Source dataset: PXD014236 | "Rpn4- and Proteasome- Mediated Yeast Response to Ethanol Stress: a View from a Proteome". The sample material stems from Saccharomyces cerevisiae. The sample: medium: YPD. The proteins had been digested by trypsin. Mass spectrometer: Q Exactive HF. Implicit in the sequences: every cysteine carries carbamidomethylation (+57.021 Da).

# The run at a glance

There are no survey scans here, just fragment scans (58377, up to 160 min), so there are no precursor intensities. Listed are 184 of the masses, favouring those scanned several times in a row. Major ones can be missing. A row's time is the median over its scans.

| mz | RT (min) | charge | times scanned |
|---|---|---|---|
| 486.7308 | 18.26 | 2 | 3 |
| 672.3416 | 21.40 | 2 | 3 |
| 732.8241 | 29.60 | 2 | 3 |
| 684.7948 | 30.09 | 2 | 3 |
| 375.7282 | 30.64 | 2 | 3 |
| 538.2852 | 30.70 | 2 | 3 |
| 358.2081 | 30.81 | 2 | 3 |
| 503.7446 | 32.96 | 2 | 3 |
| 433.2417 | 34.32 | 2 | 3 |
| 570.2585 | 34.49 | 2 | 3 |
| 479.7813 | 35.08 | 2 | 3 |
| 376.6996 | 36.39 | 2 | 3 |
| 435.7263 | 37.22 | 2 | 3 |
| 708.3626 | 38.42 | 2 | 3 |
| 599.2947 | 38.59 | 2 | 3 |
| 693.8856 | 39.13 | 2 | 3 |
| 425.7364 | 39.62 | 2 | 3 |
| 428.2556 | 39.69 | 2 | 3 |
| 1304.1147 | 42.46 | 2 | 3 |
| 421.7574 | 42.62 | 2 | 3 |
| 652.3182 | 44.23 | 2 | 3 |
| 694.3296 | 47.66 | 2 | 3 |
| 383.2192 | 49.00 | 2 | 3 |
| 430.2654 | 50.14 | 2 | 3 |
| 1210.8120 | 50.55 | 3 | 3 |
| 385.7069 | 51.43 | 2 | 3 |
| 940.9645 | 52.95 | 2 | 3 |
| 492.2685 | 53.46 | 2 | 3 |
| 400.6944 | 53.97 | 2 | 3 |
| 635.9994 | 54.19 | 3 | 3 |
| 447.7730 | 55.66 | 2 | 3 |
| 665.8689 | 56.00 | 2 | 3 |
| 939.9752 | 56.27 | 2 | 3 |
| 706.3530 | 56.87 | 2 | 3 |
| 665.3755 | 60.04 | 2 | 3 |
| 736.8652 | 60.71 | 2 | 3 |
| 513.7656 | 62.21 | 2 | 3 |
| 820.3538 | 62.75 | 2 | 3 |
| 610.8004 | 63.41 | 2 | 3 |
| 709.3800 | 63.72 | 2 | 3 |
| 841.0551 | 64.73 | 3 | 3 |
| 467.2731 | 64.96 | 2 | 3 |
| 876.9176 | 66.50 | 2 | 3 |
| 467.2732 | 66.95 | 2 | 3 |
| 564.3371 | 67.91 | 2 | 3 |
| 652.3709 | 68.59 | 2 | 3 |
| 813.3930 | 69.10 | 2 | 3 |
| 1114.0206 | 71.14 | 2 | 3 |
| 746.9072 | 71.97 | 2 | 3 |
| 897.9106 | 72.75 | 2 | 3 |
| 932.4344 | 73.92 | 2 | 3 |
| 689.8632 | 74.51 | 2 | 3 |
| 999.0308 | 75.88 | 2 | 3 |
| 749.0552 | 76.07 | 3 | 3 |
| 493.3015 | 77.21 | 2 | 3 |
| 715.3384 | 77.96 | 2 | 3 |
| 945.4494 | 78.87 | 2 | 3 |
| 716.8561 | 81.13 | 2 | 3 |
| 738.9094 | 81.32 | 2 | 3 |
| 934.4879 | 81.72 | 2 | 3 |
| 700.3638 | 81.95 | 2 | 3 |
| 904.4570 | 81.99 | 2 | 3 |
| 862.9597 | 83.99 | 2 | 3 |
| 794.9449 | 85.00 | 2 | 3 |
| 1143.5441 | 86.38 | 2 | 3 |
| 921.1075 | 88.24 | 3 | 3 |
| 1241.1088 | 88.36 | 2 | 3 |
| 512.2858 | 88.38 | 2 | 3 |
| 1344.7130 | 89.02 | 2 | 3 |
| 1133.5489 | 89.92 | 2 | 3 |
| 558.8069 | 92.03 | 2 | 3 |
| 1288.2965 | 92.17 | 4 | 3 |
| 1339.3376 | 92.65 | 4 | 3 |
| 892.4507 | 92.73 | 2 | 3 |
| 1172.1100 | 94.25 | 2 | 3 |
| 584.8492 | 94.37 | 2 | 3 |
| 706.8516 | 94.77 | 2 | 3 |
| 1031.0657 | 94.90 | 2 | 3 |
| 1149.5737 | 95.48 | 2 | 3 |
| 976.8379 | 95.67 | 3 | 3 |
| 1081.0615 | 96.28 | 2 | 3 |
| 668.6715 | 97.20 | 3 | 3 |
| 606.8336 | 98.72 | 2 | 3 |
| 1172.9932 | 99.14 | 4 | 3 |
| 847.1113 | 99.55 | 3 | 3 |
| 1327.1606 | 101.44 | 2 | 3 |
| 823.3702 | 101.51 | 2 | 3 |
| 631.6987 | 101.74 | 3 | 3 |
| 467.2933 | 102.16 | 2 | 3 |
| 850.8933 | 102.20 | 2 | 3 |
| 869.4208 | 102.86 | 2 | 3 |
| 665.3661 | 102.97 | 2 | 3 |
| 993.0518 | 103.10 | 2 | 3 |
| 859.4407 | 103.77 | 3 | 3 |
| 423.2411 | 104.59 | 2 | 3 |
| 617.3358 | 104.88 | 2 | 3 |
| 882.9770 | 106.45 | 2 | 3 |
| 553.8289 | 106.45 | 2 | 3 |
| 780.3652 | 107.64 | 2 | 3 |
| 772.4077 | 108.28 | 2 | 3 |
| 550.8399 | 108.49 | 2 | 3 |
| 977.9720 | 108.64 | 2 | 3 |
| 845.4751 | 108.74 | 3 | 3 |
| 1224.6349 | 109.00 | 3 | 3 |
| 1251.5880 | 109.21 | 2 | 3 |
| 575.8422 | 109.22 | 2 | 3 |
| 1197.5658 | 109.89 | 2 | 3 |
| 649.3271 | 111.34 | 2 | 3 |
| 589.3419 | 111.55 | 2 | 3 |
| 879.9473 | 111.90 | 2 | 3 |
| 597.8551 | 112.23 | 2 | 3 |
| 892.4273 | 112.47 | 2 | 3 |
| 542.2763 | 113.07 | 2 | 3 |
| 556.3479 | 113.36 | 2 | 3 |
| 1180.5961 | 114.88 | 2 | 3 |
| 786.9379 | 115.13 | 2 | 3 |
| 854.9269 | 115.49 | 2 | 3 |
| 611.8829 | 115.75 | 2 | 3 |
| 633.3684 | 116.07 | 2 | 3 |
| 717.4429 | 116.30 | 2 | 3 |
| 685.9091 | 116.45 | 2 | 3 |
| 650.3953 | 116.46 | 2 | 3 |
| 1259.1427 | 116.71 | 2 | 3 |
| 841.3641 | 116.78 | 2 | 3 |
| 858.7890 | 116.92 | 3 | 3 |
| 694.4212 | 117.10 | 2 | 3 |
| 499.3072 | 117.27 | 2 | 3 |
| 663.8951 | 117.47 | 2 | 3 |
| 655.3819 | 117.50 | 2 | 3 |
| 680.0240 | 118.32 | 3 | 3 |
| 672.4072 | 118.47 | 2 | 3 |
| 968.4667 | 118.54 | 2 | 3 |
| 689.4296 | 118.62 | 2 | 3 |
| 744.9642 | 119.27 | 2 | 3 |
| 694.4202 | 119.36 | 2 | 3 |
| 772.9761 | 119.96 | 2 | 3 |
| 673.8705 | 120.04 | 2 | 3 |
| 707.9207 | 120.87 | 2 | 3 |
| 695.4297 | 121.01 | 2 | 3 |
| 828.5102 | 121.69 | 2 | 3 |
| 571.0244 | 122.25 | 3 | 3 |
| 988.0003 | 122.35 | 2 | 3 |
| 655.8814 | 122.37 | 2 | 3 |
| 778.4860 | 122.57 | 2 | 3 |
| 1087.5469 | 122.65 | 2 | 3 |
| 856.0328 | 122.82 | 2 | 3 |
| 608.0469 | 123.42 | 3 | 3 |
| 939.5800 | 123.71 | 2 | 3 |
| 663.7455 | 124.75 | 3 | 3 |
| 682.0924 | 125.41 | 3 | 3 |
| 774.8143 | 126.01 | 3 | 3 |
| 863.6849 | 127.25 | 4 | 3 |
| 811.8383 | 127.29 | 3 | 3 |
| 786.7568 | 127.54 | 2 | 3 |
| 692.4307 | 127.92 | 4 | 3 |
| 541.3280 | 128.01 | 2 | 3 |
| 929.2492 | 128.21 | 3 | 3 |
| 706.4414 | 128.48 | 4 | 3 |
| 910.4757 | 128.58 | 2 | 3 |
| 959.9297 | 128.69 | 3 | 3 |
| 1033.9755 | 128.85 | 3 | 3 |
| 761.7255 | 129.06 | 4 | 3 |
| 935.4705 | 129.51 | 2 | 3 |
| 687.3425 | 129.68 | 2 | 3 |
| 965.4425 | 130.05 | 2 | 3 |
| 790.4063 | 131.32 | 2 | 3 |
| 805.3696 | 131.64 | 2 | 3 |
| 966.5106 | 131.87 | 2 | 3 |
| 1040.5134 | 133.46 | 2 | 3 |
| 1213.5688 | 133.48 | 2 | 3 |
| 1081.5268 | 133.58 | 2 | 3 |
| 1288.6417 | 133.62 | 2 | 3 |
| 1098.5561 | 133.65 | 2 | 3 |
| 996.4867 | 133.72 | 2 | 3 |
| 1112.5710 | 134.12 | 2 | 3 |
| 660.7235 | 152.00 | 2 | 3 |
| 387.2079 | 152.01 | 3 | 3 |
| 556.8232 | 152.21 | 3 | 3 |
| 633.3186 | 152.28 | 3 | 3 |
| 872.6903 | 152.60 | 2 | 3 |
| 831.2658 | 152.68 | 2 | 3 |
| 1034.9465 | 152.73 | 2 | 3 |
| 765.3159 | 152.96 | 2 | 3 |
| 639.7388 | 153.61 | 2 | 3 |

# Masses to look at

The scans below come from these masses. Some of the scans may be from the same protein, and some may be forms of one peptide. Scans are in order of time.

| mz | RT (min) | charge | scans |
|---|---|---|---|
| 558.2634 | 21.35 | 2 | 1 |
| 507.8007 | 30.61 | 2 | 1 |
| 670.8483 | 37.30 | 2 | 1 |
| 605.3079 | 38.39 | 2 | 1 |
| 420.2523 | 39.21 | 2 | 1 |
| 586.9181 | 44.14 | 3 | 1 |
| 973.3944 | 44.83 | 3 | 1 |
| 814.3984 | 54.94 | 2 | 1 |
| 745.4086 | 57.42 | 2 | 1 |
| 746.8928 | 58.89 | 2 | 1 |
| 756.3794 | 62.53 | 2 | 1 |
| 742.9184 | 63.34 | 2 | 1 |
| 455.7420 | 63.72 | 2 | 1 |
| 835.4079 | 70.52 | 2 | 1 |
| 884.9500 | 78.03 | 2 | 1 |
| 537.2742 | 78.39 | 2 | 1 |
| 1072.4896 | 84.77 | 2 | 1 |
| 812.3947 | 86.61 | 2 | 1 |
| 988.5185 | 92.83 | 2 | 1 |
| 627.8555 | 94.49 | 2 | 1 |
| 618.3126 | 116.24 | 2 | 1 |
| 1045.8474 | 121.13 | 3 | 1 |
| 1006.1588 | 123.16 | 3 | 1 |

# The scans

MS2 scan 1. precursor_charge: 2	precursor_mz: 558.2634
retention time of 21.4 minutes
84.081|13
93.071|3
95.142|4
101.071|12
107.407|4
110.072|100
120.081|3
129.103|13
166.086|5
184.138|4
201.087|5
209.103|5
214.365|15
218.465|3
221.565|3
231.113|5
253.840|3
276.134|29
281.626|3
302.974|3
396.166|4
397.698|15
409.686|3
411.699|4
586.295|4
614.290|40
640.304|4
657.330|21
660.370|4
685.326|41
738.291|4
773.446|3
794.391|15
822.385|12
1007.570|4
Candidate: RPSSGEAHQF
Assignment confidence: 60%
Could also be: another sequence or form, probability 40%
What each peak is:
84.081|13 = unknown
93.071|3 = unknown
95.142|4 = unknown
101.071|12 = Q immonium
107.407|4 = unknown
110.072|100 = H immonium
120.081|3 = F immonium
129.103|13 = unknown
166.086|5 = y1
184.138|4 = unknown
201.087|5 = internal EA
209.103|5 = internal AH
214.365|15 = unknown
218.465|3 = unknown
221.565|3 = unknown
231.113|5 = unknown
253.840|3 = unknown
276.134|29 = y2-H2O
281.626|3 = unknown
302.974|3 = unknown
396.166|4 = unknown
397.698|15 = unknown
409.686|3 = unknown
411.699|4 = b8^2
586.295|4 = a6
614.290|40 = b6
640.304|4 = unknown
657.330|21 = a7
660.370|4 = unknown
685.326|41 = b7
738.291|4 = unknown
773.446|3 = unknown
794.391|15 = a8
822.385|12 = b8
1007.570|4 = unknown

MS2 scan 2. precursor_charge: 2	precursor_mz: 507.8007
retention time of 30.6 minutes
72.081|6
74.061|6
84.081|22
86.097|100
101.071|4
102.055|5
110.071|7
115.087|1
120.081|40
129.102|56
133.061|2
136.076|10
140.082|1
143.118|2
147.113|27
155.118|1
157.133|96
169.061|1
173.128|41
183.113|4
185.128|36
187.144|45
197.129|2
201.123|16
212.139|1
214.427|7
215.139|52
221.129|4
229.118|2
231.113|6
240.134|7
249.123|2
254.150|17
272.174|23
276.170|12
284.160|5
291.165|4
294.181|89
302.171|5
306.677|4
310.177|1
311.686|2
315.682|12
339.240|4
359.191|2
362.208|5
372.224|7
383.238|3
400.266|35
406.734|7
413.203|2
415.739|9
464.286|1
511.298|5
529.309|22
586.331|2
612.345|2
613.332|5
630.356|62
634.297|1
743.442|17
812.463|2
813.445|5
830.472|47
Candidate: ALSLTEKPR
Assignment confidence: 99%
Could also be: -
What each peak is:
72.081|6 = unknown
74.061|6 = T immonium
84.081|22 = K-NH3 immonium
86.097|100 = L/I immonium
101.071|4 = unknown
102.055|5 = E immonium
110.071|7 = unknown
115.087|1 = unknown
120.081|40 = unknown
129.102|56 = unknown
133.061|2 = unknown
136.076|10 = unknown
140.082|1 = unknown
143.118|2 = unknown
147.113|27 = unknown
155.118|1 = unknown
157.133|96 = a2
169.061|1 = unknown
173.128|41 = internal LS-CO
183.113|4 = internal LS-H2O
185.128|36 = b2
187.144|45 = internal LT-CO
197.129|2 = internal LT-H2O
201.123|16 = internal LS
212.139|1 = unknown
214.427|7 = unknown
215.139|52 = internal LT
221.129|4 = unknown
229.118|2 = unknown
231.113|6 = unknown
240.134|7 = unknown
249.123|2 = unknown
254.150|17 = b3-H2O
272.174|23 = y2
276.170|12 = unknown
284.160|5 = internal SLT-H2O
291.165|4 = unknown
294.181|89 = unknown
302.171|5 = internal SLT
306.677|4 = y5-H2O^2
310.177|1 = unknown
311.686|2 = unknown
315.682|12 = y5^2
339.240|4 = unknown
359.191|2 = internal TEK
362.208|5 = unknown
372.224|7 = unknown
383.238|3 = y3-NH3
400.266|35 = y3
406.734|7 = y7-H2O^2
413.203|2 = unknown
415.739|9 = y7^2
464.286|1 = unknown
511.298|5 = y4-H2O
529.309|22 = y4
586.331|2 = unknown
612.345|2 = y5-H2O
613.332|5 = y5-NH3
630.356|62 = y5
634.297|1 = unknown
743.442|17 = unknown
812.463|2 = y7-H2O
813.445|5 = y7-NH3
830.472|47 = y7

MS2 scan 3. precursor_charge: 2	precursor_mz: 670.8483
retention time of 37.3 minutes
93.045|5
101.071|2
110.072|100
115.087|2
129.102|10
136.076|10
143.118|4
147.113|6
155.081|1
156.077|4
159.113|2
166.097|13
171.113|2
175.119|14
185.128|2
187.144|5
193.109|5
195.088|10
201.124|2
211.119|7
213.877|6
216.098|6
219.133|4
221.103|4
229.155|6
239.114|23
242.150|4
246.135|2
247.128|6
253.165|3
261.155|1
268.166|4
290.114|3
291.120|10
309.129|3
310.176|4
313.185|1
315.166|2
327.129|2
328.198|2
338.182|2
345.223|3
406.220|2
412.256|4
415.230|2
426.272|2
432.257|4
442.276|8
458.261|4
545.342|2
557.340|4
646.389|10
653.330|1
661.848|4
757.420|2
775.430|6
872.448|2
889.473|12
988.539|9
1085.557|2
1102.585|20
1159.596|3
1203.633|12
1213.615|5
Candidate: HTNVNETLSGLR
Assignment confidence: 99%
Could also be: -
What each peak is:
93.045|5 = unknown
101.071|2 = unknown
110.072|100 = H immonium
115.087|2 = unknown
129.102|10 = unknown
136.076|10 = unknown
143.118|4 = internal GL-CO
147.113|6 = unknown
155.081|1 = unknown
156.077|4 = unknown
159.113|2 = unknown
166.097|13 = unknown
171.113|2 = internal GL
175.119|14 = y1
185.128|2 = unknown
187.144|5 = unknown
193.109|5 = unknown
195.088|10 = unknown
201.124|2 = internal LS
211.119|7 = a2
213.877|6 = unknown
216.098|6 = internal TN
219.133|4 = unknown
221.103|4 = b2-H2O
229.155|6 = unknown
239.114|23 = b2
242.150|4 = unknown
246.135|2 = unknown
247.128|6 = unknown
253.165|3 = unknown
261.155|1 = unknown
268.166|4 = unknown
290.114|3 = unknown
291.120|10 = unknown
309.129|3 = unknown
310.176|4 = unknown
313.185|1 = unknown
315.166|2 = internal TNV
327.129|2 = unknown
328.198|2 = y3-NH3
338.182|2 = unknown
345.223|3 = y3
406.220|2 = unknown
412.256|4 = unknown
415.230|2 = y4-NH3
426.272|2 = unknown
432.257|4 = y4
442.276|8 = unknown
458.261|4 = unknown
545.342|2 = y5
557.340|4 = unknown
646.389|10 = y6
653.330|1 = unknown
661.848|4 = parent-H2O^2
757.420|2 = y7-H2O
775.430|6 = y7
872.448|2 = y8-NH3
889.473|12 = y8
988.539|9 = y9
1085.557|2 = y10-NH3
1102.585|20 = y10
1159.596|3 = unknown
1203.633|12 = y11
1213.615|5 = unknown

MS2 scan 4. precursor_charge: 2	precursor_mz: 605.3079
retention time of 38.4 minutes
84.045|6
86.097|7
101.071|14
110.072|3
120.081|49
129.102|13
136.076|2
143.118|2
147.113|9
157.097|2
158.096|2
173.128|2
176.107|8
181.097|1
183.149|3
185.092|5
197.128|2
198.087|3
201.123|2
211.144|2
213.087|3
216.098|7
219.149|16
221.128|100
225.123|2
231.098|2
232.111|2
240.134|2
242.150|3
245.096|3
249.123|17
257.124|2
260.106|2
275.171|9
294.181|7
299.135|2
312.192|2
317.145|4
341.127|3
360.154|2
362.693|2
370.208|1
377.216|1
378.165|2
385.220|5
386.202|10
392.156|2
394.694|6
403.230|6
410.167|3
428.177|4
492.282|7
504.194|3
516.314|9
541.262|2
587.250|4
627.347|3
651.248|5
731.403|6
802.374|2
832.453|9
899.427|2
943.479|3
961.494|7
Candidate: TFETSQLQGAK
Assignment confidence: 99%
Could also be: -
What each peak is:
84.045|6 = E-H2O immonium
86.097|7 = L/I immonium
101.071|14 = Q immonium
110.072|3 = unknown
120.081|49 = F immonium
129.102|13 = y1-H2O
136.076|2 = unknown
143.118|2 = unknown
147.113|9 = y1
157.097|2 = unknown
158.096|2 = unknown
173.128|2 = unknown
176.107|8 = unknown
181.097|1 = unknown
183.149|3 = unknown
185.092|5 = unknown
197.128|2 = unknown
198.087|3 = internal SQ-H2O
201.123|2 = y2-NH3
211.144|2 = unknown
213.087|3 = internal ET-H2O
216.098|7 = internal SQ
219.149|16 = unknown
221.128|100 = a2
225.123|2 = unknown
231.098|2 = internal ET
232.111|2 = unknown
240.134|2 = unknown
242.150|3 = internal QL
245.096|3 = unknown
249.123|17 = b2
257.124|2 = internal QGA
260.106|2 = unknown
275.171|9 = y3
294.181|7 = unknown
299.135|2 = internal TSQ-H2O
312.192|2 = unknown
317.145|4 = internal TSQ
341.127|3 = unknown
360.154|2 = b3-H2O
362.693|2 = unknown
370.208|1 = internal QLQ
377.216|1 = unknown
378.165|2 = b3
385.220|5 = y4-H2O
386.202|10 = y4-NH3
392.156|2 = unknown
394.694|6 = unknown
403.230|6 = y4
410.167|3 = unknown
428.177|4 = unknown
492.282|7 = unknown
504.194|3 = unknown
516.314|9 = y5
541.262|2 = unknown
587.250|4 = unknown
627.347|3 = y6-NH3
651.248|5 = unknown
731.403|6 = y7
802.374|2 = unknown
832.453|9 = y8
899.427|2 = unknown
943.479|3 = y9-H2O
961.494|7 = y9

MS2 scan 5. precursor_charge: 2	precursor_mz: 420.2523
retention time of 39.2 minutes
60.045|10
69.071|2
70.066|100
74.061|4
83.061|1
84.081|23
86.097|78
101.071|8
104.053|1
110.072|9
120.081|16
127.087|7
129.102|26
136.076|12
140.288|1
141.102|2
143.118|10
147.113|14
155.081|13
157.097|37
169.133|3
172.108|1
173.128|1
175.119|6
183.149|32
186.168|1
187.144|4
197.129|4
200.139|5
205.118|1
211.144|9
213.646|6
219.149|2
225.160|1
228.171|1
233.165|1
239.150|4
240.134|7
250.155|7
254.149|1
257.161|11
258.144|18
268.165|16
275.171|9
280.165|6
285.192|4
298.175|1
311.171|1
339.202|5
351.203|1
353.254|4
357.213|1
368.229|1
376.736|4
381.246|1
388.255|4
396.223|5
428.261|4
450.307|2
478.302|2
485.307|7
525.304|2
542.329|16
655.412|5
Candidate: SPLGPLQK
Assignment confidence: 99%
Could also be: -
What each peak is:
60.045|10 = a1
69.071|2 = unknown
70.066|100 = P immonium
74.061|4 = unknown
83.061|1 = unknown
84.081|23 = K-NH3 immonium
86.097|78 = L/I immonium
101.071|8 = Q immonium
104.053|1 = unknown
110.072|9 = unknown
120.081|16 = unknown
127.087|7 = internal GP-CO
129.102|26 = y1-H2O
136.076|12 = unknown
140.288|1 = unknown
141.102|2 = unknown
143.118|10 = unknown
147.113|14 = y1
155.081|13 = internal GP
157.097|37 = a2
169.133|3 = unknown
172.108|1 = unknown
173.128|1 = unknown
175.119|6 = unknown
183.149|32 = internal PL-CO
186.168|1 = unknown
187.144|4 = unknown
197.129|4 = unknown
200.139|5 = unknown
205.118|1 = unknown
211.144|9 = internal PL
213.646|6 = unknown
219.149|2 = unknown
225.160|1 = unknown
228.171|1 = unknown
233.165|1 = unknown
239.150|4 = unknown
240.134|7 = unknown
250.155|7 = unknown
254.149|1 = unknown
257.161|11 = y2-H2O
258.144|18 = y2-NH3
268.165|16 = internal PLG
275.171|9 = y2
280.165|6 = b3-H2O
285.192|4 = unknown
298.175|1 = b3
311.171|1 = unknown
339.202|5 = internal PLQ
351.203|1 = unknown
353.254|4 = unknown
357.213|1 = unknown
368.229|1 = unknown
376.736|4 = y7^2
381.246|1 = internal LGPL
388.255|4 = y3
396.223|5 = internal GPLQ
428.261|4 = unknown
450.307|2 = unknown
478.302|2 = internal PLGPL
485.307|7 = y4
525.304|2 = y5-NH3
542.329|16 = y5
655.412|5 = y6

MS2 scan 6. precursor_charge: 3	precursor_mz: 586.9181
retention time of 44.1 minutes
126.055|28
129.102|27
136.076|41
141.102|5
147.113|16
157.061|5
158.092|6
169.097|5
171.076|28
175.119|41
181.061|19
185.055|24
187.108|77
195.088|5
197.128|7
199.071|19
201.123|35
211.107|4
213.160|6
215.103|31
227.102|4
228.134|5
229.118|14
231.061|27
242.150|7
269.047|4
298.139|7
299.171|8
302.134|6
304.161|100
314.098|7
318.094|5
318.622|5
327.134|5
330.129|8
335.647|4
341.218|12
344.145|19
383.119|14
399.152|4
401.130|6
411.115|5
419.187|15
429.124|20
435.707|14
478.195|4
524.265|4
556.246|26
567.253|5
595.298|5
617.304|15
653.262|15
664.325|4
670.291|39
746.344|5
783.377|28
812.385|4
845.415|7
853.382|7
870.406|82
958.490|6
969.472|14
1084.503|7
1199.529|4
Candidate: ESDDLDDVSLNHDER
Assignment confidence: 99%
Could also be: -
What each peak is:
126.055|28 = unknown
129.102|27 = unknown
136.076|41 = unknown
141.102|5 = unknown
147.113|16 = unknown
157.061|5 = unknown
158.092|6 = y1-NH3
169.097|5 = internal VS-H2O
171.076|28 = unknown
175.119|41 = y1
181.061|19 = unknown
185.055|24 = unknown
187.108|77 = internal VS
195.088|5 = unknown
197.128|7 = unknown
199.071|19 = b2-H2O
201.123|35 = internal SL
211.107|4 = unknown
213.160|6 = unknown
215.103|31 = internal DV
227.102|4 = unknown
228.134|5 = internal LN
229.118|14 = internal DL
231.061|27 = internal DD
242.150|7 = unknown
269.047|4 = unknown
298.139|7 = unknown
299.171|8 = unknown
302.134|6 = internal DVS
304.161|100 = y2
314.098|7 = b3-H2O
318.094|5 = internal SDD
318.622|5 = unknown
327.134|5 = y5-NH3^2
330.129|8 = internal DDV
335.647|4 = y5^2
341.218|12 = unknown
344.145|19 = internal DDL
383.119|14 = unknown
399.152|4 = unknown
401.130|6 = unknown
411.115|5 = unknown
419.187|15 = y3
429.124|20 = b4-H2O
435.707|14 = y7^2
478.195|4 = unknown
524.265|4 = unknown
556.246|26 = y4
567.253|5 = unknown
595.298|5 = unknown
617.304|15 = unknown
653.262|15 = y5-NH3
664.325|4 = unknown
670.291|39 = y5
746.344|5 = unknown
783.377|28 = y6
812.385|4 = unknown
845.415|7 = unknown
853.382|7 = y7-NH3
870.406|82 = y7
958.490|6 = unknown
969.472|14 = y8
1084.503|7 = y9
1199.529|4 = y10

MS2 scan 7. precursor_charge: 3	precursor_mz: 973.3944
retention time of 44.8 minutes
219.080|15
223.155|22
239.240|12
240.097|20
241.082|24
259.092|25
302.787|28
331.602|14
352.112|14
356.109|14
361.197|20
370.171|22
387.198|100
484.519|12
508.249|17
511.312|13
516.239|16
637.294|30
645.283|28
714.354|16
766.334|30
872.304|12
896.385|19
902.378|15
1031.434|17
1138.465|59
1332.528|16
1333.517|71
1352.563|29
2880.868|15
Candidate: HIQEEEEQDVDMTGDEEQEEEPDR isolated at M+2
Assignment confidence: 99%
Could also be: -
What each peak is:
219.080|15 = unknown
223.155|22 = a2
239.240|12 = unknown
240.097|20 = unknown
241.082|24 = internal EE-H2O
259.092|25 = internal EE
302.787|28 = unknown
331.602|14 = unknown
352.112|14 = unknown
356.109|14 = unknown
361.197|20 = b3-H2O
370.171|22 = y3-NH3
387.198|100 = y3
484.519|12 = unknown
508.249|17 = b4
511.312|13 = unknown
516.239|16 = y4
637.294|30 = b5
645.283|28 = y5
714.354|16 = unknown
766.334|30 = b6
872.304|12 = unknown
896.385|19 = unknown
902.378|15 = y7
1031.434|17 = y8
1138.465|59 = b9
1332.528|16 = y11
1333.517|71 = y22^2
1352.563|29 = b11
2880.868|15 = unknown

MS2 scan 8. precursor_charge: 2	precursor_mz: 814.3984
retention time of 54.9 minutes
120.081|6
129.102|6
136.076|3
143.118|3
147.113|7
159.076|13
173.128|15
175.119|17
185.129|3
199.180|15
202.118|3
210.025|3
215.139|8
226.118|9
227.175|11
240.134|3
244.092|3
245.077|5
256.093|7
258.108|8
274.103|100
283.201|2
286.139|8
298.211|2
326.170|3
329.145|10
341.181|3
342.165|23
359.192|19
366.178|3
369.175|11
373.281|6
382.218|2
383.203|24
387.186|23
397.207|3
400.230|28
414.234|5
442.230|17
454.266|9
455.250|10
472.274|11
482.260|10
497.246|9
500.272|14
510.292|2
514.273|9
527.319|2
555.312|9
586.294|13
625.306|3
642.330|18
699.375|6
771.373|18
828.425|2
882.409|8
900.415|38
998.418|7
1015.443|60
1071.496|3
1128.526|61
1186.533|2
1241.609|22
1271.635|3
Candidate: TGDLLIDEEQNPQR
Assignment confidence: 99%
Could also be: -
What each peak is:
120.081|6 = unknown
129.102|6 = unknown
136.076|3 = unknown
143.118|3 = unknown
147.113|7 = unknown
159.076|13 = b2
173.128|15 = unknown
175.119|17 = y1
185.129|3 = unknown
199.180|15 = internal LL-CO
202.118|3 = unknown
210.025|3 = unknown
215.139|8 = unknown
226.118|9 = internal PQ
227.175|11 = internal LL
240.134|3 = unknown
244.092|3 = unknown
245.077|5 = internal DE
256.093|7 = b3-H2O
258.108|8 = internal EQ
274.103|100 = b3
283.201|2 = unknown
286.139|8 = internal GDL
298.211|2 = unknown
326.170|3 = unknown
329.145|10 = unknown
341.181|3 = unknown
342.165|23 = unknown
359.192|19 = a4
366.178|3 = unknown
369.175|11 = b4-H2O
373.281|6 = unknown
382.218|2 = y3-H2O
383.203|24 = y3-NH3
387.186|23 = b4
397.207|3 = unknown
400.230|28 = y3
414.234|5 = unknown
442.230|17 = unknown
454.266|9 = unknown
455.250|10 = unknown
472.274|11 = a5
482.260|10 = b5-H2O
497.246|9 = y4-NH3
500.272|14 = b5
510.292|2 = unknown
514.273|9 = y4
527.319|2 = unknown
555.312|9 = unknown
586.294|13 = unknown
625.306|3 = y5-NH3
642.330|18 = y5
699.375|6 = unknown
771.373|18 = y6
828.425|2 = unknown
882.409|8 = y7-H2O
900.415|38 = y7
998.418|7 = y8-NH3
1015.443|60 = y8
1071.496|3 = unknown
1128.526|61 = y9
1186.533|2 = unknown
1241.609|22 = y10
1271.635|3 = unknown

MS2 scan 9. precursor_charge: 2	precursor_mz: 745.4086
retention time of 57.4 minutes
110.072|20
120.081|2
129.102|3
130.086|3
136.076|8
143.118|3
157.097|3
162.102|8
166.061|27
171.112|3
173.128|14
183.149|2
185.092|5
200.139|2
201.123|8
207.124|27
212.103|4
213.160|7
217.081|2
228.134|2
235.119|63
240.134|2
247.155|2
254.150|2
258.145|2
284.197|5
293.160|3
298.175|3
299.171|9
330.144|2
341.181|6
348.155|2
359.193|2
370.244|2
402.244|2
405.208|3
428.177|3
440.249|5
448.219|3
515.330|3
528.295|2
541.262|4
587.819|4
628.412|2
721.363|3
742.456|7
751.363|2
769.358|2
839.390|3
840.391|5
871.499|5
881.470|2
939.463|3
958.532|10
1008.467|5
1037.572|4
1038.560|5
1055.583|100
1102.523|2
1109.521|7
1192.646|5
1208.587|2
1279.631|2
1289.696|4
Candidate: SIPHPSENLLNIR
Assignment confidence: 99%
Could also be: -
What each peak is:
110.072|20 = H immonium
120.081|2 = unknown
129.102|3 = unknown
130.086|3 = unknown
136.076|8 = unknown
143.118|3 = unknown
157.097|3 = internal PS-CO
162.102|8 = unknown
166.061|27 = unknown
171.112|3 = unknown
173.128|14 = a2
183.149|2 = unknown
185.092|5 = internal PS
200.139|2 = internal NL-CO
201.123|8 = b2
207.124|27 = internal PH-CO
212.103|4 = unknown
213.160|7 = unknown
217.081|2 = internal SE
228.134|2 = internal NL
235.119|63 = internal PH
240.134|2 = unknown
247.155|2 = unknown
254.150|2 = unknown
258.145|2 = unknown
284.197|5 = unknown
293.160|3 = unknown
298.175|3 = b3
299.171|9 = unknown
330.144|2 = unknown
341.181|6 = unknown
348.155|2 = unknown
359.193|2 = unknown
370.244|2 = unknown
402.244|2 = y3
405.208|3 = unknown
428.177|3 = internal PSEN
440.249|5 = unknown
448.219|3 = unknown
515.330|3 = y4
528.295|2 = y9^2
541.262|4 = internal PSENL
587.819|4 = y10-H2O^2
628.412|2 = y5
721.363|3 = unknown
742.456|7 = y6
751.363|2 = unknown
769.358|2 = unknown
839.390|3 = unknown
840.391|5 = unknown
871.499|5 = y7
881.470|2 = unknown
939.463|3 = unknown
958.532|10 = y8
1008.467|5 = unknown
1037.572|4 = y9-H2O
1038.560|5 = y9-NH3
1055.583|100 = y9
1102.523|2 = unknown
1109.521|7 = unknown
1192.646|5 = y10
1208.587|2 = unknown
1279.631|2 = unknown
1289.696|4 = y11

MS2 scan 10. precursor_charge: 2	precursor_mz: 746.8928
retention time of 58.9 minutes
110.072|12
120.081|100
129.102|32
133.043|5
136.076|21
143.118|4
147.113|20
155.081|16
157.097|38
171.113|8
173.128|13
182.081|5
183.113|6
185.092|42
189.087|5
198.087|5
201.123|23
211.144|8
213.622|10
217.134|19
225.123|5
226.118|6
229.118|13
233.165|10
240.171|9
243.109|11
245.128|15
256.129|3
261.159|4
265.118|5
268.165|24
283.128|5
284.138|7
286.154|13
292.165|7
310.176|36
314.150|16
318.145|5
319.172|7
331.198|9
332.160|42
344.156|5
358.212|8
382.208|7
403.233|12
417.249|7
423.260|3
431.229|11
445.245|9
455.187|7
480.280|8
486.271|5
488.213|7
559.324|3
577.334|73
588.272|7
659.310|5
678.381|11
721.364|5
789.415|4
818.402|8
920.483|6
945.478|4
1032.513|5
Candidate: SPFLQNQTPGIYK
Assignment confidence: 99%
Could also be: -
What each peak is:
110.072|12 = unknown
120.081|100 = F immonium
129.102|32 = y1-H2O
133.043|5 = unknown
136.076|21 = Y immonium
143.118|4 = internal GI-CO
147.113|20 = y1
155.081|16 = internal PG
157.097|38 = a2
171.113|8 = internal GI
173.128|13 = unknown
182.081|5 = unknown
183.113|6 = unknown
185.092|42 = b2
189.087|5 = unknown
198.087|5 = unknown
201.123|23 = unknown
211.144|8 = unknown
213.622|10 = unknown
217.134|19 = internal PF-CO
225.123|5 = unknown
226.118|6 = unknown
229.118|13 = unknown
233.165|10 = internal FL-CO
240.171|9 = unknown
243.109|11 = internal QN
245.128|15 = internal PF
256.129|3 = internal TPG
261.159|4 = internal FL
265.118|5 = unknown
268.165|24 = internal PGI
283.128|5 = unknown
284.138|7 = unknown
286.154|13 = unknown
292.165|7 = y2-H2O
310.176|36 = y2
314.150|16 = b3-H2O
318.145|5 = unknown
319.172|7 = unknown
331.198|9 = unknown
332.160|42 = b3
344.156|5 = internal NQT
358.212|8 = internal PFL
382.208|7 = unknown
403.233|12 = unknown
417.249|7 = a4
423.260|3 = y3
431.229|11 = internal PGIY
445.245|9 = b4
455.187|7 = unknown
480.280|8 = y4
486.271|5 = internal PFLQ
488.213|7 = unknown
559.324|3 = unknown
577.334|73 = y5
588.272|7 = unknown
659.310|5 = unknown
678.381|11 = y6
721.364|5 = unknown
789.415|4 = y7-NH3
818.402|8 = unknown
920.483|6 = y8
945.478|4 = unknown
1032.513|5 = unknown

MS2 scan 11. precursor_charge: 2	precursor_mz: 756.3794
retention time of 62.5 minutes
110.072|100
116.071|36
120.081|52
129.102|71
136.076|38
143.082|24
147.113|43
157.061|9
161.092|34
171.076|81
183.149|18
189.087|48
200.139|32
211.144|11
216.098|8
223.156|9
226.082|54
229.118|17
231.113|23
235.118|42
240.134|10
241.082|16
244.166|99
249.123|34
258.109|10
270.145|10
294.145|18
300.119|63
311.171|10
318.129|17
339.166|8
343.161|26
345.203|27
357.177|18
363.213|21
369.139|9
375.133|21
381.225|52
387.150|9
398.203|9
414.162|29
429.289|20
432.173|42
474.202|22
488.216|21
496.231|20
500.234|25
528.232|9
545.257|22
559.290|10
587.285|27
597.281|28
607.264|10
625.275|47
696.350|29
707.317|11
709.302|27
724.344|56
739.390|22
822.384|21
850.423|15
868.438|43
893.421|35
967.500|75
Candidate: not identified

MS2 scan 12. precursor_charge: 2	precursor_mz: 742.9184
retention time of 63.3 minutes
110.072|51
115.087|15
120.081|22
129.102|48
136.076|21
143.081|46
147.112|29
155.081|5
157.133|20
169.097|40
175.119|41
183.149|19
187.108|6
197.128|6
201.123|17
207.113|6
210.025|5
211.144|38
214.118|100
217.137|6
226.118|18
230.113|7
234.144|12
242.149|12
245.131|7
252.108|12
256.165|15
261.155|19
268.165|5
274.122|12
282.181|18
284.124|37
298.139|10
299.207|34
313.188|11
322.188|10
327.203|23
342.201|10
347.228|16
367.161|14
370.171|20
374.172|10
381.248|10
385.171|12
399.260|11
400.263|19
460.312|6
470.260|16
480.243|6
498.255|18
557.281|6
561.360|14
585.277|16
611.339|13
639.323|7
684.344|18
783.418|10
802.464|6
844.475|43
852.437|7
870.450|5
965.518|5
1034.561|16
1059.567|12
Candidate: AAAIVSQPADTLLSK
Assignment confidence: 99%
Could also be: -
What each peak is:
110.072|51 = unknown
115.087|15 = a2
120.081|22 = unknown
129.102|48 = y1-H2O
136.076|21 = unknown
143.081|46 = b2
147.112|29 = y1
155.081|5 = unknown
157.133|20 = unknown
169.097|40 = unknown
175.119|41 = unknown
183.149|19 = unknown
187.108|6 = unknown
197.128|6 = unknown
201.123|17 = unknown
207.113|6 = unknown
210.025|5 = unknown
211.144|38 = unknown
214.118|100 = b3
217.137|6 = unknown
226.118|18 = unknown
230.113|7 = unknown
234.144|12 = y2
242.149|12 = unknown
245.131|7 = unknown
252.108|12 = unknown
256.165|15 = internal AAI
261.155|19 = unknown
268.165|5 = unknown
274.122|12 = unknown
282.181|18 = unknown
284.124|37 = internal PAD
298.139|10 = unknown
299.207|34 = a4
313.188|11 = unknown
322.188|10 = unknown
327.203|23 = b4
342.201|10 = unknown
347.228|16 = y3
367.161|14 = unknown
370.171|20 = unknown
374.172|10 = unknown
381.248|10 = unknown
385.171|12 = internal PADT
399.260|11 = unknown
400.263|19 = unknown
460.312|6 = y4
470.260|16 = unknown
480.243|6 = unknown
498.255|18 = internal PADTL
557.281|6 = unknown
561.360|14 = y5
585.277|16 = unknown
611.339|13 = internal PADTLL
639.323|7 = unknown
684.344|18 = unknown
783.418|10 = unknown
802.464|6 = unknown
844.475|43 = y8
852.437|7 = unknown
870.450|5 = unknown
965.518|5 = unknown
1034.561|16 = unknown
1059.567|12 = y10

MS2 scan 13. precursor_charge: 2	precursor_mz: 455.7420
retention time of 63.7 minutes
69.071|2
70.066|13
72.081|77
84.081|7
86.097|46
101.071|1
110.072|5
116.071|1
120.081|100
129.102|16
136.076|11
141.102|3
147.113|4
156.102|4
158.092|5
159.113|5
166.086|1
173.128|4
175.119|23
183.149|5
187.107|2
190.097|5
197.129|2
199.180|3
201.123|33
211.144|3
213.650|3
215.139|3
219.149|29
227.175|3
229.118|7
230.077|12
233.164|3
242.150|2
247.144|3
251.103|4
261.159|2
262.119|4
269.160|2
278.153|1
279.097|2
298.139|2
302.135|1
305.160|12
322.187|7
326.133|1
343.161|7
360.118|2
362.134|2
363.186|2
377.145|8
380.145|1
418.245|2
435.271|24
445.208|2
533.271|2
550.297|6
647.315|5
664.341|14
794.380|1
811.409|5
Candidate: VFNDIFR
Assignment confidence: 99%
Could also be: -
What each peak is:
69.071|2 = unknown
70.066|13 = unknown
72.081|77 = V immonium
84.081|7 = unknown
86.097|46 = L/I immonium
101.071|1 = unknown
110.072|5 = unknown
116.071|1 = unknown
120.081|100 = F immonium
129.102|16 = unknown
136.076|11 = unknown
141.102|3 = unknown
147.113|4 = unknown
156.102|4 = unknown
158.092|5 = y1-NH3
159.113|5 = unknown
166.086|1 = unknown
173.128|4 = unknown
175.119|23 = y1
183.149|5 = unknown
187.107|2 = unknown
190.097|5 = unknown
197.129|2 = unknown
199.180|3 = unknown
201.123|33 = internal DI-CO
211.144|3 = unknown
213.650|3 = unknown
215.139|3 = unknown
219.149|29 = a2
227.175|3 = unknown
229.118|7 = internal DI
230.077|12 = internal ND
233.164|3 = internal IF-CO
242.150|2 = unknown
247.144|3 = b2
251.103|4 = unknown
261.159|2 = internal IF
262.119|4 = internal FN
269.160|2 = unknown
278.153|1 = unknown
279.097|2 = unknown
298.139|2 = unknown
302.135|1 = unknown
305.160|12 = y2-NH3
322.187|7 = y2
326.133|1 = unknown
343.161|7 = internal NDI
360.118|2 = unknown
362.134|2 = unknown
363.186|2 = unknown
377.145|8 = internal FND
380.145|1 = unknown
418.245|2 = y3-NH3
435.271|24 = y3
445.208|2 = unknown
533.271|2 = y4-NH3
550.297|6 = y4
647.315|5 = y5-NH3
664.341|14 = y5
794.380|1 = y6-NH3
811.409|5 = y6

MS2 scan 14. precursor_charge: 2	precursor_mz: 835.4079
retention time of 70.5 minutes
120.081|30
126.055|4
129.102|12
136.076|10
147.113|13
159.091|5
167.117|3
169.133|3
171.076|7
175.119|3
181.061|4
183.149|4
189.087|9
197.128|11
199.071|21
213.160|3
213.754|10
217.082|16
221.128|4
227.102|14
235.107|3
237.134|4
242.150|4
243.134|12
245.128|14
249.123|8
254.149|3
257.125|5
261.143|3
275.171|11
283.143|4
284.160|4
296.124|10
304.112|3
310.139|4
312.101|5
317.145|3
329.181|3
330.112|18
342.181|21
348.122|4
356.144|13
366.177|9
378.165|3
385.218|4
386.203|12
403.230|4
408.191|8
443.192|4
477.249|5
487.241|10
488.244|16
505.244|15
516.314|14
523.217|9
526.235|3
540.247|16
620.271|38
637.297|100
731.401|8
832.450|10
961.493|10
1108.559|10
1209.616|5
Relative to scan 4, this peptide measures about 460.20 Da heavier. Recurring here: that scan's y1, y3, y4, y5, y7, y8 and y9.
Candidate: ESMLTFETSQLQGAK
Assignment confidence: 99%
Could also be: -
What each peak is:
120.081|30 = F immonium
126.055|4 = unknown
129.102|12 = y1-H2O
136.076|10 = unknown
147.113|13 = y1
159.091|5 = unknown
167.117|3 = unknown
169.133|3 = unknown
171.076|7 = unknown
175.119|3 = unknown
181.061|4 = unknown
183.149|4 = unknown
189.087|9 = a2
197.128|11 = unknown
199.071|21 = b2-H2O
213.160|3 = unknown
213.754|10 = unknown
217.082|16 = b2
221.128|4 = unknown
227.102|14 = unknown
235.107|3 = unknown
237.134|4 = unknown
242.150|4 = unknown
243.134|12 = unknown
245.128|14 = unknown
249.123|8 = unknown
254.149|3 = unknown
257.125|5 = internal QGA
261.143|3 = unknown
275.171|11 = y3
283.143|4 = unknown
284.160|4 = unknown
296.124|10 = unknown
304.112|3 = unknown
310.139|4 = unknown
312.101|5 = unknown
317.145|3 = internal TSQ
329.181|3 = internal SQL
330.112|18 = b3-H2O
342.181|21 = unknown
348.122|4 = b3
356.144|13 = unknown
366.177|9 = unknown
378.165|3 = internal TFE
385.218|4 = y4-H2O
386.203|12 = y4-NH3
403.230|4 = y4
408.191|8 = unknown
443.192|4 = b4-H2O
477.249|5 = unknown
487.241|10 = unknown
488.244|16 = unknown
505.244|15 = unknown
516.314|14 = y5
523.217|9 = unknown
526.235|3 = unknown
540.247|16 = unknown
620.271|38 = unknown
637.297|100 = unknown
731.401|8 = y7
832.450|10 = y8
961.493|10 = y9
1108.559|10 = y10
1209.616|5 = y11

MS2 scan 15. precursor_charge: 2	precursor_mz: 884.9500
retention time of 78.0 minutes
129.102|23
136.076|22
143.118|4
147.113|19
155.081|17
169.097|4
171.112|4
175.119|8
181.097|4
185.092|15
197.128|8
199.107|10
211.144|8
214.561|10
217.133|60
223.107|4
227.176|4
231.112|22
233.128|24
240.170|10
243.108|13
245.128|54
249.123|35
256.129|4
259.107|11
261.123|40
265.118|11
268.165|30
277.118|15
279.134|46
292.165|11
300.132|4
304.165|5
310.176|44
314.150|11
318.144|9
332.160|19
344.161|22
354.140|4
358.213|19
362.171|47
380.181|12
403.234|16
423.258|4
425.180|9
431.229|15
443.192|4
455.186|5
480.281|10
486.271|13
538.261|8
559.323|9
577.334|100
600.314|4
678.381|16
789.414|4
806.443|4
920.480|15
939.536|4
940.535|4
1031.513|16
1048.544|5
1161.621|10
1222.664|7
Relative to scan 10, this peptide measures about 276.11 Da heavier. The peaks in common include that scan's y1, y2, y3, y4, y5, y6 and y8.
Candidate: EFSPFLQNQTPGIYK
Assignment confidence: 99%
Could also be: -
What each peak is:
129.102|23 = y1-H2O
136.076|22 = Y immonium
143.118|4 = unknown
147.113|19 = y1
155.081|17 = unknown
169.097|4 = unknown
171.112|4 = unknown
175.119|8 = unknown
181.097|4 = unknown
185.092|15 = unknown
197.128|8 = unknown
199.107|10 = unknown
211.144|8 = unknown
214.561|10 = unknown
217.133|60 = unknown
223.107|4 = unknown
227.176|4 = unknown
231.112|22 = unknown
233.128|24 = unknown
240.170|10 = unknown
243.108|13 = unknown
245.128|54 = unknown
249.123|35 = a2
256.129|4 = internal TPG
259.107|11 = b2-H2O
261.123|40 = unknown
265.118|11 = unknown
268.165|30 = internal PGI
277.118|15 = b2
279.134|46 = unknown
292.165|11 = y2-H2O
300.132|4 = unknown
304.165|5 = unknown
310.176|44 = y2
314.150|11 = internal FSP-H2O
318.144|9 = unknown
332.160|19 = internal FSP
344.161|22 = unknown
354.140|4 = unknown
358.213|19 = internal PFL
362.171|47 = unknown
380.181|12 = unknown
403.234|16 = unknown
423.258|4 = y3
425.180|9 = unknown
431.229|15 = internal PGIY
443.192|4 = b4-H2O
455.186|5 = unknown
480.281|10 = y4
486.271|13 = internal PFLQ
538.261|8 = unknown
559.323|9 = unknown
577.334|100 = y5
600.314|4 = internal PFLQN
678.381|16 = y6
789.414|4 = y7-NH3
806.443|4 = y7
920.480|15 = y8
939.536|4 = unknown
940.535|4 = unknown
1031.513|16 = y9-NH3
1048.544|5 = y9
1161.621|10 = y10
1222.664|7 = unknown

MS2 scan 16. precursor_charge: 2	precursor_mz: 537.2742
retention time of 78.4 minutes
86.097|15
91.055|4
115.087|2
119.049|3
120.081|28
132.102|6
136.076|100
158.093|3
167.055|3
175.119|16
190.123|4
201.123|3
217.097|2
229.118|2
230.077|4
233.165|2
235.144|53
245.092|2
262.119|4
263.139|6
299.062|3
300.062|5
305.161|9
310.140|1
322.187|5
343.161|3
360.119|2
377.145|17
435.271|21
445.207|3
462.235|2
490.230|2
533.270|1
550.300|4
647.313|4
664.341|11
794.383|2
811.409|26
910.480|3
Relative to scan 13, the neutral mass is about 163.06 Da heavier. Recurring here: scan 13's y1, y2, y3, y4, y5 and y6.
Candidate: YVFNDIFR
Assignment confidence: 99%
Could also be: -
What each peak is:
86.097|15 = L/I immonium
91.055|4 = unknown
115.087|2 = unknown
119.049|3 = unknown
120.081|28 = F immonium
132.102|6 = unknown
136.076|100 = Y immonium
158.093|3 = y1-NH3
167.055|3 = unknown
175.119|16 = y1
190.123|4 = unknown
201.123|3 = internal DI-CO
217.097|2 = unknown
229.118|2 = internal DI
230.077|4 = internal ND
233.165|2 = unknown
235.144|53 = a2
245.092|2 = unknown
262.119|4 = internal FN
263.139|6 = b2
299.062|3 = unknown
300.062|5 = unknown
305.161|9 = y2-NH3
310.140|1 = unknown
322.187|5 = y2
343.161|3 = internal NDI
360.119|2 = unknown
377.145|17 = internal FND
435.271|21 = y3
445.207|3 = unknown
462.235|2 = unknown
490.230|2 = internal FNDI
533.270|1 = y4-NH3
550.300|4 = y4
647.313|4 = y5-NH3
664.341|11 = y5
794.383|2 = y6-NH3
811.409|26 = y6
910.480|3 = y7

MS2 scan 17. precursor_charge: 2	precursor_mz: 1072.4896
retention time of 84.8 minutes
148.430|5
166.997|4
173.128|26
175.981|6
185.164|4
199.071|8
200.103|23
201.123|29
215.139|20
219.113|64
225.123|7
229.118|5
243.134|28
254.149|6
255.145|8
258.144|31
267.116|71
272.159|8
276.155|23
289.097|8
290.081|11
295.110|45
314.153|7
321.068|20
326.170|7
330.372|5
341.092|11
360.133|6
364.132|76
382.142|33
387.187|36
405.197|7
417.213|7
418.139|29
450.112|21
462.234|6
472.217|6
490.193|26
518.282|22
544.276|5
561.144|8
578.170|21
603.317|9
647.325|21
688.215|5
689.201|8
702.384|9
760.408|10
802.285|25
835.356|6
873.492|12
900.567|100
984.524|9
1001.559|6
Candidate: YMSIAQCCEQLLEIEEK
Assignment confidence: 99%
Could also be: -
What each peak is:
148.430|5 = unknown
166.997|4 = unknown
173.128|26 = unknown
175.981|6 = unknown
185.164|4 = unknown
199.071|8 = unknown
200.103|23 = unknown
201.123|29 = unknown
215.139|20 = unknown
219.113|64 = unknown
225.123|7 = unknown
229.118|5 = unknown
243.134|28 = unknown
254.149|6 = internal SIA-H2O
255.145|8 = unknown
258.144|31 = y2-H2O
267.116|71 = a2
272.159|8 = internal SIA
276.155|23 = y2
289.097|8 = unknown
290.081|11 = unknown
295.110|45 = b2
314.153|7 = unknown
321.068|20 = unknown
326.170|7 = unknown
330.372|5 = unknown
341.092|11 = unknown
360.133|6 = internal AQC
364.132|76 = b3-H2O
382.142|33 = b3
387.187|36 = y3-H2O
405.197|7 = y3
417.213|7 = unknown
418.139|29 = internal CEQ
450.112|21 = internal CCE
462.234|6 = unknown
472.217|6 = unknown
490.193|26 = unknown
518.282|22 = y4
544.276|5 = unknown
561.144|8 = unknown
578.170|21 = internal QCCE
603.317|9 = unknown
647.325|21 = y5
688.215|5 = unknown
689.201|8 = unknown
702.384|9 = unknown
760.408|10 = y6
802.285|25 = unknown
835.356|6 = unknown
873.492|12 = y7
900.567|100 = unknown
984.524|9 = y8-NH3
1001.559|6 = y8

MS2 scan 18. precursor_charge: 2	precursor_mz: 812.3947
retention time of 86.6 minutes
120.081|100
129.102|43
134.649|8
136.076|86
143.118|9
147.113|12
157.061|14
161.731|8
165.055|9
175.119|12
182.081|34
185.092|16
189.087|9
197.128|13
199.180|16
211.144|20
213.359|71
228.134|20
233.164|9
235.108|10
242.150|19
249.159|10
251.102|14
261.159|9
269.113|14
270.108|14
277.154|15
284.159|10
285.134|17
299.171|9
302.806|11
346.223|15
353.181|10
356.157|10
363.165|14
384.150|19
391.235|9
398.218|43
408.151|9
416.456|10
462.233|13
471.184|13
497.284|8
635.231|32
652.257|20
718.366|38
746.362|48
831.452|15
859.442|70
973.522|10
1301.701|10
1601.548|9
Candidate: FSQVFHLIPDGNSY
Assignment confidence: 99%
Could also be: -
What each peak is:
120.081|100 = F immonium
129.102|43 = unknown
134.649|8 = unknown
136.076|86 = Y immonium
143.118|9 = unknown
147.113|12 = unknown
157.061|14 = unknown
161.731|8 = unknown
165.055|9 = unknown
175.119|12 = unknown
182.081|34 = y1
185.092|16 = unknown
189.087|9 = unknown
197.128|13 = unknown
199.180|16 = unknown
211.144|20 = internal IP
213.359|71 = unknown
228.134|20 = internal QV
233.164|9 = unknown
235.108|10 = b2
242.150|19 = unknown
249.159|10 = unknown
251.102|14 = y2-H2O
261.159|9 = unknown
269.113|14 = y2
270.108|14 = internal PDG
277.154|15 = unknown
284.159|10 = unknown
285.134|17 = internal FH
299.171|9 = unknown
302.806|11 = unknown
346.223|15 = unknown
353.181|10 = unknown
356.157|10 = unknown
363.165|14 = b3
384.150|19 = internal PDGN
391.235|9 = unknown
398.218|43 = internal FHL
408.151|9 = unknown
416.456|10 = unknown
462.233|13 = b4
471.184|13 = internal PDGNS
497.284|8 = internal VFHL
635.231|32 = y6-NH3
652.257|20 = y6
718.366|38 = a6
746.362|48 = b6
831.452|15 = a7
859.442|70 = b7
973.522|10 = unknown
1301.701|10 = unknown
1601.548|9 = unknown

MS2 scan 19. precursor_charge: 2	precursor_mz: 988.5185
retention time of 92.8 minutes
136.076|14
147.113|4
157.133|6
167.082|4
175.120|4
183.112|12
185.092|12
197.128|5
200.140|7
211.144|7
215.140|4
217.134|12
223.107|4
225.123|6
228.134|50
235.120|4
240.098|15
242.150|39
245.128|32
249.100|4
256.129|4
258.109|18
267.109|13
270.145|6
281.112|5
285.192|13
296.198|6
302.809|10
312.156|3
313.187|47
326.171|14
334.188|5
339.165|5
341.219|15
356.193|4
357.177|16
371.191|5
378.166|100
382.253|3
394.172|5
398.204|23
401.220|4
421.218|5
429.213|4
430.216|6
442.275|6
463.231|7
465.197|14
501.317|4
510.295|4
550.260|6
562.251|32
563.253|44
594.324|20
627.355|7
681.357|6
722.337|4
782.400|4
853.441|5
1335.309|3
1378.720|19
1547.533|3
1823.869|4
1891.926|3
Candidate: LNLQEPLDSIATSPVHEL
Assignment confidence: 90%
Could also be: -
What each peak is:
136.076|14 = unknown
147.113|4 = unknown
157.133|6 = unknown
167.082|4 = unknown
175.120|4 = unknown
183.112|12 = unknown
185.092|12 = unknown
197.128|5 = unknown
200.140|7 = a2
211.144|7 = unknown
215.140|4 = unknown
217.134|12 = unknown
223.107|4 = unknown
225.123|6 = unknown
228.134|50 = b2
235.120|4 = unknown
240.098|15 = unknown
242.150|39 = unknown
245.128|32 = unknown
249.100|4 = unknown
256.129|4 = unknown
258.109|18 = unknown
267.109|13 = unknown
270.145|6 = unknown
281.112|5 = unknown
285.192|13 = unknown
296.198|6 = unknown
302.809|10 = unknown
312.156|3 = unknown
313.187|47 = unknown
326.171|14 = unknown
334.188|5 = unknown
339.165|5 = unknown
341.219|15 = b3
356.193|4 = unknown
357.177|16 = unknown
371.191|5 = unknown
378.166|100 = unknown
382.253|3 = unknown
394.172|5 = unknown
398.204|23 = y3
401.220|4 = unknown
421.218|5 = unknown
429.213|4 = unknown
430.216|6 = unknown
442.275|6 = unknown
463.231|7 = unknown
465.197|14 = unknown
501.317|4 = unknown
510.295|4 = unknown
550.260|6 = unknown
562.251|32 = unknown
563.253|44 = unknown
594.324|20 = y5
627.355|7 = unknown
681.357|6 = y6
722.337|4 = unknown
782.400|4 = y7
853.441|5 = y8
1335.309|3 = unknown
1378.720|19 = y13
1547.533|3 = unknown
1823.869|4 = unknown
1891.926|3 = unknown

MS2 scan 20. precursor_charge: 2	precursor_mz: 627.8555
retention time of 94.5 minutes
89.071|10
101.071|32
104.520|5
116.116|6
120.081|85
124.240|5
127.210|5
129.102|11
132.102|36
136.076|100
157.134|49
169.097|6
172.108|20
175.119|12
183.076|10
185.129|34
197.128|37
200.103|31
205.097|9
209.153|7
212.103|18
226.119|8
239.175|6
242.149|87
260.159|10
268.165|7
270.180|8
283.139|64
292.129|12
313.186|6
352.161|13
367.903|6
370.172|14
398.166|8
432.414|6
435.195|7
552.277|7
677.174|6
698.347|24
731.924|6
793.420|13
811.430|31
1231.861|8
Candidate: APGQSTVGLLAQL
Assignment confidence: 90%
Could also be: -
What each peak is:
89.071|10 = unknown
101.071|32 = Q immonium
104.520|5 = unknown
116.116|6 = unknown
120.081|85 = unknown
124.240|5 = unknown
127.210|5 = unknown
129.102|11 = unknown
132.102|36 = y1
136.076|100 = unknown
157.134|49 = unknown
169.097|6 = b2
172.108|20 = unknown
175.119|12 = unknown
183.076|10 = unknown
185.129|34 = unknown
197.128|37 = unknown
200.103|31 = unknown
205.097|9 = unknown
209.153|7 = unknown
212.103|18 = unknown
226.119|8 = b3
239.175|6 = unknown
242.149|87 = y2-H2O
260.159|10 = y2
268.165|7 = unknown
270.180|8 = unknown
283.139|64 = unknown
292.129|12 = unknown
313.186|6 = y3-H2O
352.161|13 = unknown
367.903|6 = unknown
370.172|14 = unknown
398.166|8 = unknown
432.414|6 = unknown
435.195|7 = unknown
552.277|7 = unknown
677.174|6 = unknown
698.347|24 = b8
731.924|6 = unknown
793.420|13 = b9-H2O
811.430|31 = b9
1231.861|8 = unknown

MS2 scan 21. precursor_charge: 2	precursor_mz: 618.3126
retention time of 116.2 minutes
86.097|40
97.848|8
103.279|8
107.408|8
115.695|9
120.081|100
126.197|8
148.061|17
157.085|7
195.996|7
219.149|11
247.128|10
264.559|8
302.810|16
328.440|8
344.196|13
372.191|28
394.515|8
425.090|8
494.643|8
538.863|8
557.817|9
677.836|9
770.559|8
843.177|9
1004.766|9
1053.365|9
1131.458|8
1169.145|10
Candidate: no peptide assigned

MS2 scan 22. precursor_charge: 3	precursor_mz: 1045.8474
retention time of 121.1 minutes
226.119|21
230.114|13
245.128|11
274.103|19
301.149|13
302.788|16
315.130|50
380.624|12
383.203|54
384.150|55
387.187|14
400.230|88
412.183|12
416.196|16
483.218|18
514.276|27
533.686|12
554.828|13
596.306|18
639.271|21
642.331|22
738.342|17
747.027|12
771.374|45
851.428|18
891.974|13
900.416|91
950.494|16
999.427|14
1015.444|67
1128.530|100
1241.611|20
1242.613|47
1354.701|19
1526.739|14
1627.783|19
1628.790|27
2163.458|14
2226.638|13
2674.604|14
Relative to scan 8, this peptide measures about 1507.74 Da heavier. The peaks in common include that scan's y3, y4, y5, y6, y7, y8, y9 and y10.
Candidate: DAQPASPNGDVLVMITGDLLIDEEQNPQR
Assignment confidence: 99%
Could also be: -
What each peak is:
226.119|21 = internal QP
230.114|13 = unknown
245.128|11 = unknown
274.103|19 = internal TGD
301.149|13 = unknown
302.788|16 = unknown
315.130|50 = b3
380.624|12 = unknown
383.203|54 = y3-NH3
384.150|55 = internal PNGD
387.187|14 = internal ITGD
400.230|88 = y3
412.183|12 = b4
416.196|16 = unknown
483.218|18 = b5
514.276|27 = y4
533.686|12 = unknown
554.828|13 = unknown
596.306|18 = internal PNGDVL
639.271|21 = unknown
642.331|22 = y5
738.342|17 = unknown
747.027|12 = unknown
771.374|45 = y6
851.428|18 = unknown
891.974|13 = unknown
900.416|91 = y7
950.494|16 = unknown
999.427|14 = unknown
1015.444|67 = y8
1128.530|100 = y9
1241.611|20 = y10
1242.613|47 = unknown
1354.701|19 = y11
1526.739|14 = y13
1627.783|19 = y14
1628.790|27 = y14+i
2163.458|14 = unknown
2226.638|13 = unknown
2674.604|14 = unknown

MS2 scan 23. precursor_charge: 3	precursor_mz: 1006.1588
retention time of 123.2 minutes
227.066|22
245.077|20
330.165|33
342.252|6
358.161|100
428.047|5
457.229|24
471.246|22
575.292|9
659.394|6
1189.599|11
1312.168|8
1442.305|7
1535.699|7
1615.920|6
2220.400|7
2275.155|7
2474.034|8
Candidate: (ac)-SDILDEIVIEDVVANCPQEFLQYHK
Assignment confidence: 60%
Could also be: another sequence or form, probability 40%
What each peak is:
227.066|22 = b2-H2O
245.077|20 = b2
330.165|33 = a3
342.252|6 = unknown
358.161|100 = b3
428.047|5 = unknown
457.229|24 = internal DILD
471.246|22 = b4
575.292|9 = y4
659.394|6 = unknown
1189.599|11 = y9
1312.168|8 = unknown
1442.305|7 = unknown
1535.699|7 = unknown
1615.920|6 = unknown
2220.400|7 = unknown
2275.155|7 = unknown
2474.034|8 = unknown

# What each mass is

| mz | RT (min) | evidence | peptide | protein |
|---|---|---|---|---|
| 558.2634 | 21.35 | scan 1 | RPSSGEAHQF (uncertain) | GRH1, if the peptide is right |
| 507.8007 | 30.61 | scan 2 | ALSLTEKPR | YDL124W |
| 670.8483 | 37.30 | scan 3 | HTNVNETLSGLR | GRH1 |
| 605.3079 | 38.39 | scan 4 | TFETSQLQGAK | NTF2 |
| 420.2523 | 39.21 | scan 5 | SPLGPLQK | YDL124W |
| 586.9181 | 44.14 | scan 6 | ESDDLDDVSLNHDER | GRH1 |
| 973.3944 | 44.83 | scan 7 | HIQEEEEQDVDMTGDEEQEEEPDR isolated at M+2 | RPC19 |
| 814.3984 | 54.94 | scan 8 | TGDLLIDEEQNPQR | NTF2 |
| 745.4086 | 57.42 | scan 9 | SIPHPSENLLNIR | RPC19 |
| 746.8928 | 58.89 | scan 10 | SPFLQNQTPGIYK | YDL124W |
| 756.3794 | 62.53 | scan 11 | not assigned | - |
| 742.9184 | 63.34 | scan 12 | AAAIVSQPADTLLSK | MIR1 |
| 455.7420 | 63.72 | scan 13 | VFNDIFR | NTF2 |
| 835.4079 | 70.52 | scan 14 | ESMLTFETSQLQGAK | NTF2 |
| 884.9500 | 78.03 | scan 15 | EFSPFLQNQTPGIYK | YDL124W |
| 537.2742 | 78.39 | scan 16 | YVFNDIFR | NTF2 |
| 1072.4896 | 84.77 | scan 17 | YMSIAQCCEQLLEIEEK | DPH5 |
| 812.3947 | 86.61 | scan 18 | FSQVFHLIPDGNSY | NTF2 |
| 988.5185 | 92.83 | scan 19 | LNLQEPLDSIATSPVHEL | IML2 |
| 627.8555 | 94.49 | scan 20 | APGQSTVGLLAQL | MIR1 |
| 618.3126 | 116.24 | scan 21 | not assigned | - |
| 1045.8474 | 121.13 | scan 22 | DAQPASPNGDVLVMITGDLLIDEEQNPQR | NTF2 |
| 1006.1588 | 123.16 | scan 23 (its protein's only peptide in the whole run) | (ac)-SDILDEIVIEDVVANCPQEFLQYHK (uncertain) | MIX14, if the peptide is right (rests on one peptide) |

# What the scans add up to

- Scans 2, 5, 10 and 15: 4 peptides of NADPH-dependent alpha-keto amide reductase (YDL124W, Q07551). These scans cover residues 73-81, 181-195 and 208-215 of its 312 residues.
- Scans 3 and 6: 2 peptides of GRASP65 homolog protein 1 (GRH1, Q04410). These scans cover residues 58-69 and 147-161 of its 372 residues. Scan 1 may belong here too.
- Scans 4, 8, 13, 14, 16, 18 and 22: 7 peptides of Nuclear transport factor 2 (NTF2, P33331). These scans cover residues 34-48 and 70-120 of its 125 residues.
- Scans 7 and 9: 2 peptides of DNA-directed RNA polymerases I and III subunit RPAC2 (RPC19, P28000). These scans cover residues 21-44 and 92-104 of its 142 residues.
- Scans 12 and 20: 2 peptides of Mitochondrial phosphate carrier protein (MIR1, P23641). These scans cover residues 227-241 and 248-260 of its 311 residues.